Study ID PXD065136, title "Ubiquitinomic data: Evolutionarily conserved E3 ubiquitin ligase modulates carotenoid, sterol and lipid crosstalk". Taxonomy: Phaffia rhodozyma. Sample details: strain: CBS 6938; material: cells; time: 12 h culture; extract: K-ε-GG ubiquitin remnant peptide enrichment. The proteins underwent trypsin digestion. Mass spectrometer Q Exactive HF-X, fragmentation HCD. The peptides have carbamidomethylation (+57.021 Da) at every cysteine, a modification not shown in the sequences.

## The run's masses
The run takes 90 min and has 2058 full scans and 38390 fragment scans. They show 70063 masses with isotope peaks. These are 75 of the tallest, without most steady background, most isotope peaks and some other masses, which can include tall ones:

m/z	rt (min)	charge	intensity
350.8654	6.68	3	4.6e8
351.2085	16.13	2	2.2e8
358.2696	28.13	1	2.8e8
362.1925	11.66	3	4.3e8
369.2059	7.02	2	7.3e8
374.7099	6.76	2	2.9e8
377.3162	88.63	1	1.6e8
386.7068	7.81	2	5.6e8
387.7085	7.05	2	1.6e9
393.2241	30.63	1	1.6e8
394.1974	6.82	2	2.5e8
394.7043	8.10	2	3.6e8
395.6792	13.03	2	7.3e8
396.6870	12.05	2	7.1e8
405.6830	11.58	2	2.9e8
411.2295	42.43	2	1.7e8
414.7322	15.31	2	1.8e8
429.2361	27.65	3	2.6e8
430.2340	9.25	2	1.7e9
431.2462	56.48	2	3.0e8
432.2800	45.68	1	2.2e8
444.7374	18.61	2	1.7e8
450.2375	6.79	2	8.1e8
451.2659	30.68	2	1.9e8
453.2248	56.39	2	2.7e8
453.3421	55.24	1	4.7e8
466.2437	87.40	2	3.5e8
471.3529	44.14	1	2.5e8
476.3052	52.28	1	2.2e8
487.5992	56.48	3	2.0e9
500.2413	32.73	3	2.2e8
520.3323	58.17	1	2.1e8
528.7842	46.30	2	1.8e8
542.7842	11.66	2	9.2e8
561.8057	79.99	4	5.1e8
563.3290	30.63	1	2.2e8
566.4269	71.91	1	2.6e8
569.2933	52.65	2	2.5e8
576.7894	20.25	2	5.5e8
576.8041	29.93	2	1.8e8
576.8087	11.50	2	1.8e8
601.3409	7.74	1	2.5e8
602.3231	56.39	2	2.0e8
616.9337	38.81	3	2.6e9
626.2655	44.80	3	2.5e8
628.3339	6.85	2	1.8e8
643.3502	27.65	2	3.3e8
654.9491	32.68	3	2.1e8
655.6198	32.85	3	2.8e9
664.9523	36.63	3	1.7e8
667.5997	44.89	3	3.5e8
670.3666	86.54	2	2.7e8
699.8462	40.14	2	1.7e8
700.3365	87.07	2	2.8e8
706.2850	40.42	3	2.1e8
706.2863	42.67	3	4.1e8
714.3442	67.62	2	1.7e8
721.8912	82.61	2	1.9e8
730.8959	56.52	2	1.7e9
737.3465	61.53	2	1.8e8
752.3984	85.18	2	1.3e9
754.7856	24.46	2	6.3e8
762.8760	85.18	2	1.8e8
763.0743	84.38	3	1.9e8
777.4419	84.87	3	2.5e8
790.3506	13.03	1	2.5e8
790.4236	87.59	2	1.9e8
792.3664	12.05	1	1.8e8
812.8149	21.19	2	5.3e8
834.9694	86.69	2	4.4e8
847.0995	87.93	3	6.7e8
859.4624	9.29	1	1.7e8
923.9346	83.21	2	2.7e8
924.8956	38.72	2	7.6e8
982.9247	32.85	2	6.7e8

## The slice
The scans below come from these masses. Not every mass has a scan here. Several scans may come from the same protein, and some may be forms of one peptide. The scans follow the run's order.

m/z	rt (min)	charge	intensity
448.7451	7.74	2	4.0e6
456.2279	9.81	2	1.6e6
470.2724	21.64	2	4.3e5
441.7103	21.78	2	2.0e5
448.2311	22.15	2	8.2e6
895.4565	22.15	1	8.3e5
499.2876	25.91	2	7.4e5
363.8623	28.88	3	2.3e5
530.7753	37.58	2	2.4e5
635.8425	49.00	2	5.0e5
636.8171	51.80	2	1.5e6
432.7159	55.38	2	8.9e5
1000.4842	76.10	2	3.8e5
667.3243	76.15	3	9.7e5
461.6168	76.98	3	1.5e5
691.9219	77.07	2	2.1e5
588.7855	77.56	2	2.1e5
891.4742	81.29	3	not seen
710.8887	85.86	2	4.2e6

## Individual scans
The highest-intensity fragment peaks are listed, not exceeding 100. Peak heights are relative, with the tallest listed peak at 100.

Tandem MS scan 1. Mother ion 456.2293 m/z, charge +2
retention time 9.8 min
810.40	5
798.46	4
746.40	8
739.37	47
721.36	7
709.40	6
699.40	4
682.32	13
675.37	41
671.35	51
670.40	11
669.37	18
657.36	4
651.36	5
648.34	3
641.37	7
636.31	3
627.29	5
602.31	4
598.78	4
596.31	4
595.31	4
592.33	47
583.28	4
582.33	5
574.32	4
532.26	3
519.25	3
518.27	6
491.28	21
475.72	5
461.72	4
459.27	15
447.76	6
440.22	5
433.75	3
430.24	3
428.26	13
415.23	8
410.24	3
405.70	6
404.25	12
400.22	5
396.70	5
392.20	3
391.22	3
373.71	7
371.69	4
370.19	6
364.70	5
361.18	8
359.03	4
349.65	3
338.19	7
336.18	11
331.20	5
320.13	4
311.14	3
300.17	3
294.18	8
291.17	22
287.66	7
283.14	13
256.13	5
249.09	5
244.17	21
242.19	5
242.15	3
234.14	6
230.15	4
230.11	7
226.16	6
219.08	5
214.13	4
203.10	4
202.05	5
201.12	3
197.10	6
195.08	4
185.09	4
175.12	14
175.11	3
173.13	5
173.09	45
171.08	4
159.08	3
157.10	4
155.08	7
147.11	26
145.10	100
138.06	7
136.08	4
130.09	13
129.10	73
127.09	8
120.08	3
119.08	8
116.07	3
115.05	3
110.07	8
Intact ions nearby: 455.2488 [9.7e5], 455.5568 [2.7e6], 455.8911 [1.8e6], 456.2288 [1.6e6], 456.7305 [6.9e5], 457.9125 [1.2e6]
Candidate: TAM(ox)TSLGSK
Certainty: 99%
Identified fragments:
147.11	y1
234.14	y2
291.17	y3
404.25	y4
491.28	y5
592.33	y6
739.37	y7
370.19	y7²⁺
810.40	y8
405.70	y8²⁺
173.09	b2
320.13	b3
129.10	y1-H2O
130.09	y1-NH3
574.32	y6-H2O
287.66	y6-H2O²⁺
675.37	y7-CH4SO
721.36	y7-H2O
338.19	y7-CH4SO²⁺
361.18	y7-H2O²⁺
746.40	y8-CH4SO
373.71	y8-CH4SO²⁺
396.70	y8-H2O²⁺
155.08	b2-H2O
256.13	b3-CH4SO
145.10	a2

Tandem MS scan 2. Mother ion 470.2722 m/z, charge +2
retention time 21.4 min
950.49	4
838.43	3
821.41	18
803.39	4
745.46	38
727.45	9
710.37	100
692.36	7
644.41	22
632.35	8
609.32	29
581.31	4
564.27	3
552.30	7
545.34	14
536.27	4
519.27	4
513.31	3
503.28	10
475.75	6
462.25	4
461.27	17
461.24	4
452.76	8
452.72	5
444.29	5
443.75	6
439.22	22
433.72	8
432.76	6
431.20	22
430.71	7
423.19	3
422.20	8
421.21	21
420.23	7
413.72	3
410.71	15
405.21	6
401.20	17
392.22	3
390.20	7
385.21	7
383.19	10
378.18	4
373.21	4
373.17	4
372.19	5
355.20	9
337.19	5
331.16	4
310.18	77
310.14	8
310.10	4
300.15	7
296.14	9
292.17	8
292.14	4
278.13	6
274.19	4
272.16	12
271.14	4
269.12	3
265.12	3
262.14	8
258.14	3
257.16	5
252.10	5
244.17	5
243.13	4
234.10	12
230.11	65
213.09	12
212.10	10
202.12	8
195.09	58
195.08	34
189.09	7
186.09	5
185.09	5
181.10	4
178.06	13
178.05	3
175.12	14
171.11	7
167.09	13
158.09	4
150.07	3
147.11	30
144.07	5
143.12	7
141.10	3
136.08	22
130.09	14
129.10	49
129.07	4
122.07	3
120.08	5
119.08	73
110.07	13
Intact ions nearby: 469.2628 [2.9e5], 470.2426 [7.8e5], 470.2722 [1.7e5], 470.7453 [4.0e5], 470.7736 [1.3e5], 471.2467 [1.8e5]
Candidate: GHTVTGLVR
Certainty: 99%
Identified fragments:
175.12	y1
274.19	y2
444.29	y4
545.34	y5
644.41	y6
745.46	y7
195.09	b2
296.14	b3
158.09	y1-NH3
257.16	y2-NH3
727.45	y7-H2O
432.76	y8-H2O²⁺
278.13	b3-H2O
167.09	a2
461.27	precursor-H2O²⁺
110.07	imm H
Likely interfering peptide: TQTGIEYK/2 at m/z 470.24, with y1 147.11, b2 230.11, y2 310.18, b3 331.16, y3 439.22, y4 552.30, y5 609.32, y6 710.37, y7 838.43

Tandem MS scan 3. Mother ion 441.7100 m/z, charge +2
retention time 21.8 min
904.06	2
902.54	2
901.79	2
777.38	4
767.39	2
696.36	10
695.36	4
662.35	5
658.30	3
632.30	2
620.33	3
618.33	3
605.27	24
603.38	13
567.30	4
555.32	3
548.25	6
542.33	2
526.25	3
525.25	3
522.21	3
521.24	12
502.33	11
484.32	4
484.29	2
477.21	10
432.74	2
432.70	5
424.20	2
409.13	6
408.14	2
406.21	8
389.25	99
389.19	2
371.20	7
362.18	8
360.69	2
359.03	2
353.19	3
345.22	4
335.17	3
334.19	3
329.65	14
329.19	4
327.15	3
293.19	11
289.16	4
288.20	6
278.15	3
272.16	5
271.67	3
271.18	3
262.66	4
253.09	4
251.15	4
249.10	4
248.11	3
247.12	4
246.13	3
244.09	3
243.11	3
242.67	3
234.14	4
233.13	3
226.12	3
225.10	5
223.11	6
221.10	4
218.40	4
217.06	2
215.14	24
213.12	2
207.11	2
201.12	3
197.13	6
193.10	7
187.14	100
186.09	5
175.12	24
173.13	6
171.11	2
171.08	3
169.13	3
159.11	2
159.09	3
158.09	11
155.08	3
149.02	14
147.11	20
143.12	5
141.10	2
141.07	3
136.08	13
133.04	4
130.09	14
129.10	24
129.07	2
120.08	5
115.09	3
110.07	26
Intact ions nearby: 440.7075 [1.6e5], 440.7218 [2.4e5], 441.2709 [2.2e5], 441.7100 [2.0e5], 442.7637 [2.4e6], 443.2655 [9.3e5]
Candidate: (pyro)-QIHDAGMK
Certainty: 99%
Identified fragments:
147.11	y1
278.15	y2
335.17	y3
406.21	y4
521.24	y5
658.30	y6
329.65	y6²⁺
362.18	b3
477.21	b4
548.25	b5
605.27	b6
129.10	y1-H2O
130.09	y1-NH3
207.11	b2-H2O
197.13	a2
334.19	a3
432.70	precursor-H2O²⁺
244.09	internal DAG
110.07	imm H

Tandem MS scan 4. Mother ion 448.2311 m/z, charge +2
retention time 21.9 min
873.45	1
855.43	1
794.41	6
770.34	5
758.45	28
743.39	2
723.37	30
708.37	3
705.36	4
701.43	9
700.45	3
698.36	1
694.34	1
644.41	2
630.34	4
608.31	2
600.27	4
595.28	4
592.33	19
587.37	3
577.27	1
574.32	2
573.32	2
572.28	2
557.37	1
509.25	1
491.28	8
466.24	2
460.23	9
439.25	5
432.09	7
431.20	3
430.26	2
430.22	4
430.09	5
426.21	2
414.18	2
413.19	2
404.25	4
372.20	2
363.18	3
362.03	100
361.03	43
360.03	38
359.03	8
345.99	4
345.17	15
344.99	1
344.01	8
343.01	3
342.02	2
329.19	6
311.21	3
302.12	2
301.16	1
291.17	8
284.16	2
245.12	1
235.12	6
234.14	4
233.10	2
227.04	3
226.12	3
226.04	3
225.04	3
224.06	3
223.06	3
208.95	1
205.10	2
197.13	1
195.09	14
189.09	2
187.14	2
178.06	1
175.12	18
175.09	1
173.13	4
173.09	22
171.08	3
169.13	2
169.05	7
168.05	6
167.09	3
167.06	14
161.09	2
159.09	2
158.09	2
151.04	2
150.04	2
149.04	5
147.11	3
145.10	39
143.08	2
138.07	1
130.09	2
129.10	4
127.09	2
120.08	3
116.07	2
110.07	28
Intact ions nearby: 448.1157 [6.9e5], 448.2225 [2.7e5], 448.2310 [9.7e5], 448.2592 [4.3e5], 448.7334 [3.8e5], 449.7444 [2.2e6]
Compared with scan 1, the neutral mass is about 16.00 Da lighter. Recurring here: that scan's b2, y1, y2, y3, y4, y5 and y6. Moved by the same mass: that scan's y7 to 723.37, y8 to 794.41.
Candidate: TAMTSLGSK
Certainty: 99%
Identified fragments:
147.11	y1
234.14	y2
291.17	y3
404.25	y4
491.28	y5
592.33	y6
723.37	y7
794.41	y8
173.09	b2
129.10	y1-H2O
130.09	y1-NH3
574.32	y6-H2O
705.36	y7-H2O
145.10	a2

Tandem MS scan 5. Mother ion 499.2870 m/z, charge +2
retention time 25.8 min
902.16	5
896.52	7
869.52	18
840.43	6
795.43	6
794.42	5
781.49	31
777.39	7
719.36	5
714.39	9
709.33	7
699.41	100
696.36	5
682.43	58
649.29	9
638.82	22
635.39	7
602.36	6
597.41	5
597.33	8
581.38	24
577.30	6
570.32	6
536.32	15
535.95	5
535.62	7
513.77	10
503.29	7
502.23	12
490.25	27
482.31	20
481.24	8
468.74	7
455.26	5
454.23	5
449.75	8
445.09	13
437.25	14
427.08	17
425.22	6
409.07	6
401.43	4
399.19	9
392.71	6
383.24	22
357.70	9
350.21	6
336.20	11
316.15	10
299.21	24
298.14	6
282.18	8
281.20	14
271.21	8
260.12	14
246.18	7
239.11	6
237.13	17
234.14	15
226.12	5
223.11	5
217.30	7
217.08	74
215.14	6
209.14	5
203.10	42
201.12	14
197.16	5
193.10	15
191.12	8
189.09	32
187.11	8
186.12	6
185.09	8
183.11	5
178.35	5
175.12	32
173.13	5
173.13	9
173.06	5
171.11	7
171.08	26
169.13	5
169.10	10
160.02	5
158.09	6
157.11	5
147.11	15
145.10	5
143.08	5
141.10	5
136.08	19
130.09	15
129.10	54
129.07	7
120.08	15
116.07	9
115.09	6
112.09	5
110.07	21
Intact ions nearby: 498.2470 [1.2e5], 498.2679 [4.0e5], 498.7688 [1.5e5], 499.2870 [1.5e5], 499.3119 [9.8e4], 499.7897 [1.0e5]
Candidate: TDVTVVHVK
Certainty: 99%
Identified fragments:
147.11	y1
246.18	y2
383.24	y3
482.31	y4
581.38	y5
682.43	y6
781.49	y7
896.52	y8
217.08	b2
316.15	b3
129.10	y1-H2O
130.09	y1-NH3
298.14	b3-H2O
399.19	b4-H2O
189.09	a2
336.20	internal VVH
437.25	internal TVVH
110.07	imm H

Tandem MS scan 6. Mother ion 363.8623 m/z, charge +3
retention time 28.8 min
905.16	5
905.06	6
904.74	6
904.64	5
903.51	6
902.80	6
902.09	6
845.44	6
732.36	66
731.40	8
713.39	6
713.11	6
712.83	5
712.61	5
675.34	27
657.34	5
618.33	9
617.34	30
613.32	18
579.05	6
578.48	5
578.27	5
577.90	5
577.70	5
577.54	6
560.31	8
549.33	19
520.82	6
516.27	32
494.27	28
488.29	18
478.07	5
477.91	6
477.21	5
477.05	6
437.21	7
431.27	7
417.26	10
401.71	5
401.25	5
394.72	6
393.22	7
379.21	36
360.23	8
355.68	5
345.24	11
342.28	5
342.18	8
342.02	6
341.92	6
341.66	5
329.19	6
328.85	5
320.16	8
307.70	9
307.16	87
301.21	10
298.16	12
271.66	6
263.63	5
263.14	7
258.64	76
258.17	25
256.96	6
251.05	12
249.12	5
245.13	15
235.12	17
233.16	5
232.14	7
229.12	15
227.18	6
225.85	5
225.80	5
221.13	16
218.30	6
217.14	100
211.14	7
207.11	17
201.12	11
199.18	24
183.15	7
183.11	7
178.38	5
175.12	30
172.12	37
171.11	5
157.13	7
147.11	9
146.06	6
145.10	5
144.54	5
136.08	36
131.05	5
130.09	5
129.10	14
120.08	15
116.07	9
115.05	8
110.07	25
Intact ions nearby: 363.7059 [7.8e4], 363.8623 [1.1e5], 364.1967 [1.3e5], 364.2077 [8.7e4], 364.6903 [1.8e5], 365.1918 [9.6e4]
Candidate: MIIDEAK(gg)R
Certainty: 99%
Identified fragments:
175.12	y1
417.26	y2
488.29	y3
617.34	y4
732.36	y5
845.44	y6
245.13	b2
217.14	a2

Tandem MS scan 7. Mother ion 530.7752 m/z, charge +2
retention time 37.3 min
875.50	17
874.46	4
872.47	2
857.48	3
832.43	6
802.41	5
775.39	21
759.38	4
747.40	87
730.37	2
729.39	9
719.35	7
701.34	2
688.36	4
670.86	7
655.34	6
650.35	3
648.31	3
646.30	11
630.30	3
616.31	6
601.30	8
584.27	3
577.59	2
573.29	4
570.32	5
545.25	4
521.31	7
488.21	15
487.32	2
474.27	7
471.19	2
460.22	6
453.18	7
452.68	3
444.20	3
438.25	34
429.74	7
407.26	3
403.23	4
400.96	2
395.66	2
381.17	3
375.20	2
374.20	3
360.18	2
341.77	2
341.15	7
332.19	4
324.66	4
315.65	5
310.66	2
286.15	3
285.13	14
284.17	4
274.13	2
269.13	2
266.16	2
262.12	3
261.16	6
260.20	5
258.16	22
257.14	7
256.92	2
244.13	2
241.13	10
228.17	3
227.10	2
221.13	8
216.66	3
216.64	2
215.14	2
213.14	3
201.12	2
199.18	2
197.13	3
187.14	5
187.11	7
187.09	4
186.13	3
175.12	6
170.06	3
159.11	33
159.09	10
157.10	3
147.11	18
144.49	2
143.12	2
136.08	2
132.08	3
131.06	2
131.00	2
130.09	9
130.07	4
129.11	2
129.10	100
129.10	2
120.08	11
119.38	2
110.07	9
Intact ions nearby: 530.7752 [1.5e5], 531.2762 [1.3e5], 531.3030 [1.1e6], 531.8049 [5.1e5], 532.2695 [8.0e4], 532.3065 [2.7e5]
Candidate: WVSDVAAAGGK
Certainty: 99%
Identified fragments:
147.11	y1
261.16	y3
332.19	y4
403.23	y5
474.27	y6
688.36	y8
775.39	y9
874.46	y10
286.15	b2
488.21	b4
129.10	y1-H2O
130.09	y1-NH3
187.11	y2-NH3
244.13	y3-NH3
258.16	a2
460.22	a4
159.09	imm W
Likely interfering peptide: SVKPENFIK/2 at m/z 531.30, with y2 260.20, y3 407.26, y4 521.31, y5 650.35, b6 655.34, y6 747.40, b7 802.41, y7 875.50

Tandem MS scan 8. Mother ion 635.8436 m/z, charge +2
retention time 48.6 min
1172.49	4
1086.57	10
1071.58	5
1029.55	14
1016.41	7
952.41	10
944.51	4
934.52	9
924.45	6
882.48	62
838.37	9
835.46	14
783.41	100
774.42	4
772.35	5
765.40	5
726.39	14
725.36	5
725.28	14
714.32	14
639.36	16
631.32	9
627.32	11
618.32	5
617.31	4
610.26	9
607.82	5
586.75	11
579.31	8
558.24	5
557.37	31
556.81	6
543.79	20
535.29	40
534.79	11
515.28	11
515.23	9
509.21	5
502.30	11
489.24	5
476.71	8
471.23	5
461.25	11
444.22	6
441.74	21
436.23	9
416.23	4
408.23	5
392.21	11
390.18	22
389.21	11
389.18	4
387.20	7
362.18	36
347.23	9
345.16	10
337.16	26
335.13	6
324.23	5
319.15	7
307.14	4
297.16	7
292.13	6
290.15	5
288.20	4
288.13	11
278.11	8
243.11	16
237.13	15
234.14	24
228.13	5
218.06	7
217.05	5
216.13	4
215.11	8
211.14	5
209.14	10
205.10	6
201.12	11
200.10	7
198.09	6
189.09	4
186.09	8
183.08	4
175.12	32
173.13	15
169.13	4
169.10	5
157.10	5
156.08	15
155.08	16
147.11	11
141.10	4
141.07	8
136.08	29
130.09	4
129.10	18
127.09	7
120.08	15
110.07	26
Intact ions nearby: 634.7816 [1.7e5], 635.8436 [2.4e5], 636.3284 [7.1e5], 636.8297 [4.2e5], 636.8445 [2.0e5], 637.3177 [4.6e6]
Candidate: AQHVYDPLISK
Certainty: 99%
Identified fragments:
147.11	y1
234.14	y2
347.23	y3
557.37	y5
835.46	y7
934.52	y8
1071.58	y9
200.10	b2
337.16	b3
436.23	b4
714.32	b6
924.45	b8
129.10	y1-H2O
130.09	y1-NH3
216.13	y2-H2O
183.08	b2-NH3
319.15	b3-H2O
408.23	a4
627.32	precursor-NH3²⁺
324.23	internal PLI
515.23	internal HVYD
110.07	imm H
136.08	imm Y

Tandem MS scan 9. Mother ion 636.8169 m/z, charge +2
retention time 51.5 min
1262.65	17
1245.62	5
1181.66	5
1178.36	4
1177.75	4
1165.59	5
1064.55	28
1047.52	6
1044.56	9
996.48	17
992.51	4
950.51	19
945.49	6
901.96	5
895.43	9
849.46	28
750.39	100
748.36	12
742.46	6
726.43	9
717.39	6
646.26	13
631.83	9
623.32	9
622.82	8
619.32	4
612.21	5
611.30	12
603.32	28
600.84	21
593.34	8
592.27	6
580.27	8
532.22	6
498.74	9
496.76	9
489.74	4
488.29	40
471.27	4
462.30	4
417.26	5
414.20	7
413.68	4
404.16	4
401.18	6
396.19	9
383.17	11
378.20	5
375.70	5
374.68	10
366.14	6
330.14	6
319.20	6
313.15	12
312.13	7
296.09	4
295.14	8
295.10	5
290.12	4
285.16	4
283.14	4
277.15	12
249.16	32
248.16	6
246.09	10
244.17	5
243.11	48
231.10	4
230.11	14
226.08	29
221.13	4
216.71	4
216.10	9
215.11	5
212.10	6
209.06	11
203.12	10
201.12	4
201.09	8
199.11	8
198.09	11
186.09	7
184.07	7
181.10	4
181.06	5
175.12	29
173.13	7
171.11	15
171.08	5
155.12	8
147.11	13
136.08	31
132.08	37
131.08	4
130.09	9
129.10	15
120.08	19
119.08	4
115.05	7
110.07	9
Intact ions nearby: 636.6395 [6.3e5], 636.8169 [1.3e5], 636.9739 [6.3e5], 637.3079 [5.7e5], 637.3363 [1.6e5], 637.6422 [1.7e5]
Candidate: LYTFHYEATK
Certainty: 99%
Identified fragments:
147.11	y1
248.16	y2
319.20	y3
611.30	y5
748.36	y6
374.68	y6²⁺
895.43	y7
996.48	y8
498.74	y8²⁺
580.27	y9²⁺
277.15	b2
378.20	b3
129.10	y1-H2O
130.09	y1-NH3
489.74	y8-H2O²⁺
249.16	a2
110.07	imm H
120.08	imm F
136.08	imm Y

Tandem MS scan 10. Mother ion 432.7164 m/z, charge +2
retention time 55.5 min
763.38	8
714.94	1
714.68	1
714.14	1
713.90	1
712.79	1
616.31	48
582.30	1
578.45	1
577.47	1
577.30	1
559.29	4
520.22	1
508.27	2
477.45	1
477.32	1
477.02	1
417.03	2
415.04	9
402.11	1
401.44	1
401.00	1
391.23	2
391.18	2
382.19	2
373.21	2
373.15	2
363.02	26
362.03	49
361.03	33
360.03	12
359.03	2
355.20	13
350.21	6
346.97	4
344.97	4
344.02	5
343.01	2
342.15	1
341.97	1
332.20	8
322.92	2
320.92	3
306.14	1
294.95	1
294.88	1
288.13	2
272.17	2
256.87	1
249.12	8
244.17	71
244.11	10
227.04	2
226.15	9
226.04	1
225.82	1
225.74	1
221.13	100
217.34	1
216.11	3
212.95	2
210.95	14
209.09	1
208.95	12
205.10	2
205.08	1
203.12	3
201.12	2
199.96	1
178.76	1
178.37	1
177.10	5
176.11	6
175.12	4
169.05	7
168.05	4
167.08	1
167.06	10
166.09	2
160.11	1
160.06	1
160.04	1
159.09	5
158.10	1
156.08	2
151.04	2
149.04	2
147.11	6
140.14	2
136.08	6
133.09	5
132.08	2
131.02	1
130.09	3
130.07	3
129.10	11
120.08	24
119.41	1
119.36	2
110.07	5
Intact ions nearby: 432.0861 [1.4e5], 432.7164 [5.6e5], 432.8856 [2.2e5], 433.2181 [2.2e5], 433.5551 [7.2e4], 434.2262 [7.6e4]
Candidate: TFGWEPK
Certainty: 99%
Identified fragments:
147.11	y1
244.17	y2
373.21	y3
559.29	y4
616.31	y5
763.38	y6
382.19	y6²⁺
249.12	b2
306.14	b3
129.10	y1-H2O
130.09	y1-NH3
226.15	y2-H2O
355.20	y3-H2O
288.13	b3-H2O
221.13	a2
177.10	internal FG-CO
205.10	internal FG
216.11	internal GW-CO
244.11	internal GW
373.15	internal GWE
391.18	internal FGW
520.22	internal FGWE
120.08	imm F
159.09	imm W

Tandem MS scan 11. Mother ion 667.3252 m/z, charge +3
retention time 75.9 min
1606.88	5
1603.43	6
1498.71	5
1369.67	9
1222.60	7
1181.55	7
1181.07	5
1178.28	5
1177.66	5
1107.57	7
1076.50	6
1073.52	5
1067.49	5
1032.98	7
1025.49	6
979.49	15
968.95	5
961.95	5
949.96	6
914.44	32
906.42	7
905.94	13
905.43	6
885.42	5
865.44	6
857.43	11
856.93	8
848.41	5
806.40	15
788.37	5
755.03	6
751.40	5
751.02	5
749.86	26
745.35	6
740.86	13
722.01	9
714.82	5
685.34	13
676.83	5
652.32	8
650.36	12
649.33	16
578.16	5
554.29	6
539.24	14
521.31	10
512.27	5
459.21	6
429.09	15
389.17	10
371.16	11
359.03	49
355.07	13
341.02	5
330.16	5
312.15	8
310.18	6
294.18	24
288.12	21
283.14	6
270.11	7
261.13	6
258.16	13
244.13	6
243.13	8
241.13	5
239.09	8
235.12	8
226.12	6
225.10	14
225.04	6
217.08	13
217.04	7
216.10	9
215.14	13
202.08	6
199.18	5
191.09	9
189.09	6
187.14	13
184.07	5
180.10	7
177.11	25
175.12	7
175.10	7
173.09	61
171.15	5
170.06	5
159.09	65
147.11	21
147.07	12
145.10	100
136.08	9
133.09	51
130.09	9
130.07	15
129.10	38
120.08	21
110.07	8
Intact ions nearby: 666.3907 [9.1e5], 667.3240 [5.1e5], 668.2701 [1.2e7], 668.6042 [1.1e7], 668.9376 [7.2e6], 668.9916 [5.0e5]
Candidate: TADTIEFDKNNTENLFK
Certainty: 99%
Identified fragments:
147.11	y1
294.18	y2
521.31	y4
751.40	y6
865.44	y7
979.49	y8
1107.57	y9
554.29	y9²⁺
1222.60	y10
1369.67	y11
685.34	y11²⁺
1498.71	y12
749.86	y12²⁺
806.40	y13²⁺
856.93	y14²⁺
914.44	y15²⁺
949.96	y16²⁺
173.09	b2
288.12	b3
389.17	b4
129.10	y1-H2O
130.09	y1-NH3
848.41	y7-NH3
676.83	y11-NH3²⁺
740.86	y12-H2O²⁺
905.43	y15-H2O²⁺
905.94	y15-NH3²⁺
270.11	b3-H2O
371.16	b4-H2O
145.10	a2
187.14	internal TI-CO
189.09	internal DT-CO
215.14	internal TI
216.10	internal NT
217.08	internal DT
243.13	internal IE
244.13	internal DK
312.15	internal DTI-H2O
330.16	internal DTI
459.21	internal DTIE
120.08	imm F
857.43	y14²⁺ iso1

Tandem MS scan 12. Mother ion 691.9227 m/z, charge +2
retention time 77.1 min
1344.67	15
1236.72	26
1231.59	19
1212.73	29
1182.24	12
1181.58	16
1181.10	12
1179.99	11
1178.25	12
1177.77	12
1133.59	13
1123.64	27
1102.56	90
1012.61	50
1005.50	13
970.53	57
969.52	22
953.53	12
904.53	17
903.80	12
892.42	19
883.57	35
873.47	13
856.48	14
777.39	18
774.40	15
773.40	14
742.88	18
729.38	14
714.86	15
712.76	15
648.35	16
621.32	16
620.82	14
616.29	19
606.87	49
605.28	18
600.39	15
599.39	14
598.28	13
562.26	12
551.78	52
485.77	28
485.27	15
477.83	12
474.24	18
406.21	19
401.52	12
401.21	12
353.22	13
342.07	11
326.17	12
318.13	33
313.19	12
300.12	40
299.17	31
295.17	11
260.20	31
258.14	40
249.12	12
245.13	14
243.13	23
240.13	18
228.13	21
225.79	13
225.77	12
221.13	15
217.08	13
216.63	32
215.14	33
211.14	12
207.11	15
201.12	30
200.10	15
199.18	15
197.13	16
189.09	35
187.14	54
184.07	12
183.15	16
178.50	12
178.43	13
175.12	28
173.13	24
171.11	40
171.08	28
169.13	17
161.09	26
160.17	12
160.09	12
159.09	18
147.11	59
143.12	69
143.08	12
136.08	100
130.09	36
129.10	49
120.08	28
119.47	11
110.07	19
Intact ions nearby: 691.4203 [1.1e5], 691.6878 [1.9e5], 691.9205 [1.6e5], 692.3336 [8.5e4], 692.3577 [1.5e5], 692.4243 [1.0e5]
Candidate: GISIESIRPAVLK
Certainty: 99%
Identified fragments:
147.11	y1
260.20	y2
883.57	y8
1012.61	y9
1212.73	y11
606.87	y11²⁺
171.11	b2
258.14	b3
856.48	b8
953.53	b9
1123.64	b11
1236.72	b12
129.10	y1-H2O
130.09	y1-NH3
240.13	b3-H2O
353.22	b4-H2O
143.12	a2

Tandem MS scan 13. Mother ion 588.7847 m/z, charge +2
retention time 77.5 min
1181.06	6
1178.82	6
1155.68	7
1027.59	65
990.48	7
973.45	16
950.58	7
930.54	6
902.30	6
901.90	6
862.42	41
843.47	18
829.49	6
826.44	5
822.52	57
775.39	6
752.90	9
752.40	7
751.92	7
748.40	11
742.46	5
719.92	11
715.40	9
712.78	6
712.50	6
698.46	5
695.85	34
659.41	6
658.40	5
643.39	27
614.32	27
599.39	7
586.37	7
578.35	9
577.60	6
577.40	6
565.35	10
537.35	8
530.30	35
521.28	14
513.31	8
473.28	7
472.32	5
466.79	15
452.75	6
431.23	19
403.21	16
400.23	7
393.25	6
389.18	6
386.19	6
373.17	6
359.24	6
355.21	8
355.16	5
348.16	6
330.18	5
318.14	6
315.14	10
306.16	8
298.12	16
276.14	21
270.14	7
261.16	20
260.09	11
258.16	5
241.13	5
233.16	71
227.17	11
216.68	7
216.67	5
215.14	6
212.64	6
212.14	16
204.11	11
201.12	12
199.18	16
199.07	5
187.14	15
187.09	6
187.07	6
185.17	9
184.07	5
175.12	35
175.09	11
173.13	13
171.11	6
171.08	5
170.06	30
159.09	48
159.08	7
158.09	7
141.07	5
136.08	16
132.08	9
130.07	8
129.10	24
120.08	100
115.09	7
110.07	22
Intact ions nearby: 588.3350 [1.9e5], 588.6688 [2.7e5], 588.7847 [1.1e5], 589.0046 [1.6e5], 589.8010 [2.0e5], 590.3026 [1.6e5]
Candidate: WQSSVWPMR
Certainty: 99%
Identified fragments:
175.12	y1
306.16	y2
403.21	y3
775.39	y6
862.42	y7
990.48	y8
315.14	b2
158.09	y1-NH3
386.19	y3-NH3
973.45	y8-NH3
298.12	b2-NH3
159.09	imm W
Likely interfering peptide: FLSLM(ox)KPTSVIVNAAR/3 at m/z 588.33, with b2 261.16, y4 431.23, y5 530.30, y6 643.39, y7 742.46, y8 829.49, y9 930.54, y10 1027.59, y11 1155.68

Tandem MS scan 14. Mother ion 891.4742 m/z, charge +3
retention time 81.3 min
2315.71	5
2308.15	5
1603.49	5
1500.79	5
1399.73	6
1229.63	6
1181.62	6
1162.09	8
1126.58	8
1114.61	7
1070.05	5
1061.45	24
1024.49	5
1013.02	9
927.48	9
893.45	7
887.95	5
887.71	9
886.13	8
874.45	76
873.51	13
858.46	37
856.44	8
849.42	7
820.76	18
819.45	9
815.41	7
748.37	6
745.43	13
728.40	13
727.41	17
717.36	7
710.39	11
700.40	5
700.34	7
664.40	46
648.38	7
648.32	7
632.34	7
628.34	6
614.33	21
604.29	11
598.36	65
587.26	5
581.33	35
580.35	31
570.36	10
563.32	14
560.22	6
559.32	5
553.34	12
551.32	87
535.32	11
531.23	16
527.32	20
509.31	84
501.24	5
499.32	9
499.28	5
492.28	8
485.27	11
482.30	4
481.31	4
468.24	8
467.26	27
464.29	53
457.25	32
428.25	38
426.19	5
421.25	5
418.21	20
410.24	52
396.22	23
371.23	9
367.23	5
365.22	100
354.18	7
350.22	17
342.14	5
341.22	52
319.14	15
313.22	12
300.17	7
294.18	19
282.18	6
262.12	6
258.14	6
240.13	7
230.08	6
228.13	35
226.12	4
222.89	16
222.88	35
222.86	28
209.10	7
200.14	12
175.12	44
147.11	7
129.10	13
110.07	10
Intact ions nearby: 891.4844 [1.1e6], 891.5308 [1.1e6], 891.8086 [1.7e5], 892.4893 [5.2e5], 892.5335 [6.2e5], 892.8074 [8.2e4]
Candidate: IVHANIGNPQQTGLDQKPITWWR
Certainty: 90%
Identified fragments:
175.12	y1
648.32	y4
858.46	y6
1114.61	y8
1229.63	y9
1399.73	y11
1500.79	y12
927.48	y15²⁺
1013.02	y17²⁺
1126.58	y19²⁺
1162.09	y20²⁺
820.76	y21³⁺
350.22	b3
421.25	b4
648.38	b6
819.45	b8
485.27	y7-NH3²⁺
110.07	imm H

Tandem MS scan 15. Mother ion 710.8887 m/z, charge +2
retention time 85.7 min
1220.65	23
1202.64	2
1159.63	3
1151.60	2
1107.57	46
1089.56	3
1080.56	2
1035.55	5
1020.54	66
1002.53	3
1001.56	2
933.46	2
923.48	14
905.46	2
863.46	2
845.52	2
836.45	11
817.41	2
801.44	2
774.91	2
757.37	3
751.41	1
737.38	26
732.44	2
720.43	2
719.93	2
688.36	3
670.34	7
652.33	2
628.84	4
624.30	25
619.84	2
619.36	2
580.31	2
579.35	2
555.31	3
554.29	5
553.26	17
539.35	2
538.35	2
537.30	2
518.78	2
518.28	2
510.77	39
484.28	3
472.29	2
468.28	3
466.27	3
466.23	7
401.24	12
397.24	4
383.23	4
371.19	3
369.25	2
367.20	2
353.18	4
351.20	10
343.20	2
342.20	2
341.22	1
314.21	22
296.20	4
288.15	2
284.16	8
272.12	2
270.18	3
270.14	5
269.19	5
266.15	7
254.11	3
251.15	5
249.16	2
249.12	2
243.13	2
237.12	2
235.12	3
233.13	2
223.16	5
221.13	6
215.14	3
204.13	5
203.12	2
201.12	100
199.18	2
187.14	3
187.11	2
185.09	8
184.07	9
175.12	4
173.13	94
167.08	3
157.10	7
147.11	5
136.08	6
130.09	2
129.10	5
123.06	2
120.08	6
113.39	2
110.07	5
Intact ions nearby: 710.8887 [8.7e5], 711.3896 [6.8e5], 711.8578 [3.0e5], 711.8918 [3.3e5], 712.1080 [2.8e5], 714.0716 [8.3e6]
Candidate: SIISPSVLASDFGK
Certainty: 99%
Identified fragments:
147.11	y1
204.13	y2
351.20	y3
466.23	y4
553.26	y5
624.30	y6
737.38	y7
836.45	y8
923.48	y9
1020.54	y10
510.77	y10²⁺
1107.57	y11
554.29	y11²⁺
1220.65	y12
201.12	b2
314.21	b3
401.24	b4
129.10	y1-H2O
130.09	y1-NH3
187.11	y2-NH3
1002.53	y10-H2O
1089.56	y11-H2O
1202.64	y12-H2O
296.20	b3-H2O
383.23	b4-H2O
173.13	a2
157.10	internal SP-CO
167.08	internal SP-H2O
185.09	internal SP
254.11	internal SPS-H2O
266.15	internal PSV-H2O
272.12	internal SPS
284.16	internal PSV
371.19	internal SPSV
397.24	internal PSVL
468.28	internal PSVLA
555.31	internal PSVLAS
120.08	imm F

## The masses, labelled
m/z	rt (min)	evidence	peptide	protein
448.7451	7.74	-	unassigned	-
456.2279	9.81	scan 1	TAM(ox)TSLGSK	T-complex protein 1 subunit epsilon (A0A0F7SH22)
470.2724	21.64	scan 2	GHTVTGLVR	Flavonol reductase/cinnamoyl-CoA reductase (A0A0F7SXB4)
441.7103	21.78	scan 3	(pyro)-QIHDAGMK	Ribulose-phosphate 3-epimerase (A0A0F7SQZ1)
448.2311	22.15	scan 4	TAMTSLGSK	T-complex protein 1 subunit epsilon (A0A0F7SH22)
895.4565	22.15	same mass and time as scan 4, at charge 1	TAMTSLGSK	T-complex protein 1 subunit epsilon (A0A0F7SH22)
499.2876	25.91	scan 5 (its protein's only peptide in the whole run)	TDVTVVHVK	Predicted panthothenate kinase/uridine kinase-related protein (A0A0F7SJK7) (rests on one peptide)
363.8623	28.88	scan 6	MIIDEAK(gg)R	T-complex protein 1 subunit epsilon (A0A0F7SH22)
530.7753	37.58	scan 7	WVSDVAAAGGK	Ribulose-phosphate 3-epimerase (A0A0F7SQZ1)
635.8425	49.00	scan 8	AQHVYDPLISK	T-complex protein 1 subunit epsilon (A0A0F7SH22)
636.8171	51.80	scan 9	LYTFHYEATK	Ribulose-phosphate 3-epimerase (A0A0F7SQZ1)
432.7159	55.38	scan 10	TFGWEPK	Flavonol reductase/cinnamoyl-CoA reductase (A0A0F7SXB4)
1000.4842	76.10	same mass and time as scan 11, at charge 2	TADTIEFDKNNTENLFK	T-complex protein 1 subunit epsilon (A0A0F7SH22)
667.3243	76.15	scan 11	TADTIEFDKNNTENLFK	T-complex protein 1 subunit epsilon (A0A0F7SH22)
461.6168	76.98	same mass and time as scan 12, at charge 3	GISIESIRPAVLK	Glutamate pyruvate transaminase (A0A0F7SS72)
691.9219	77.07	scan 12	GISIESIRPAVLK	Glutamate pyruvate transaminase (A0A0F7SS72)
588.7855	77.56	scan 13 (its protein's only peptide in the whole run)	WQSSVWPMR	Predicted phosphatase (A0A0F7SII6) (rests on one peptide)
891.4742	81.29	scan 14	IVHANIGNPQQTGLDQKPITWWR	Glutamate pyruvate transaminase (A0A0F7SS72)
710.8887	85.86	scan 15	SIISPSVLASDFGK	Ribulose-phosphate 3-epimerase (A0A0F7SQZ1)

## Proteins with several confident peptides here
- Scans 1, 4, 6, 8 and 11: 4 peptides of T-complex protein 1 subunit epsilon (A0A0F7SH22, Phaffia rhodozyma). These scans cover residues 152-177, 394-401 and 504-514 of its 543 residues.
- Scans 2 and 10: 2 peptides of Flavonol reductase/cinnamoyl-CoA reductase (A0A0F7SXB4, Phaffia rhodozyma). These scans cover residues 24-32 and 271-277 of its 296 residues.
- Scans 3, 7, 9 and 15: 4 peptides of Ribulose-phosphate 3-epimerase (A0A0F7SQZ1, Phaffia rhodozyma). These scans cover residues 5-18, 78-98 and 106-113 of its 228 residues.
- Scans 12 and 14: 2 peptides of Glutamate pyruvate transaminase (A0A0F7SS72, Phaffia rhodozyma). These scans cover residues 44-56 and 89-111 of its 523 residues.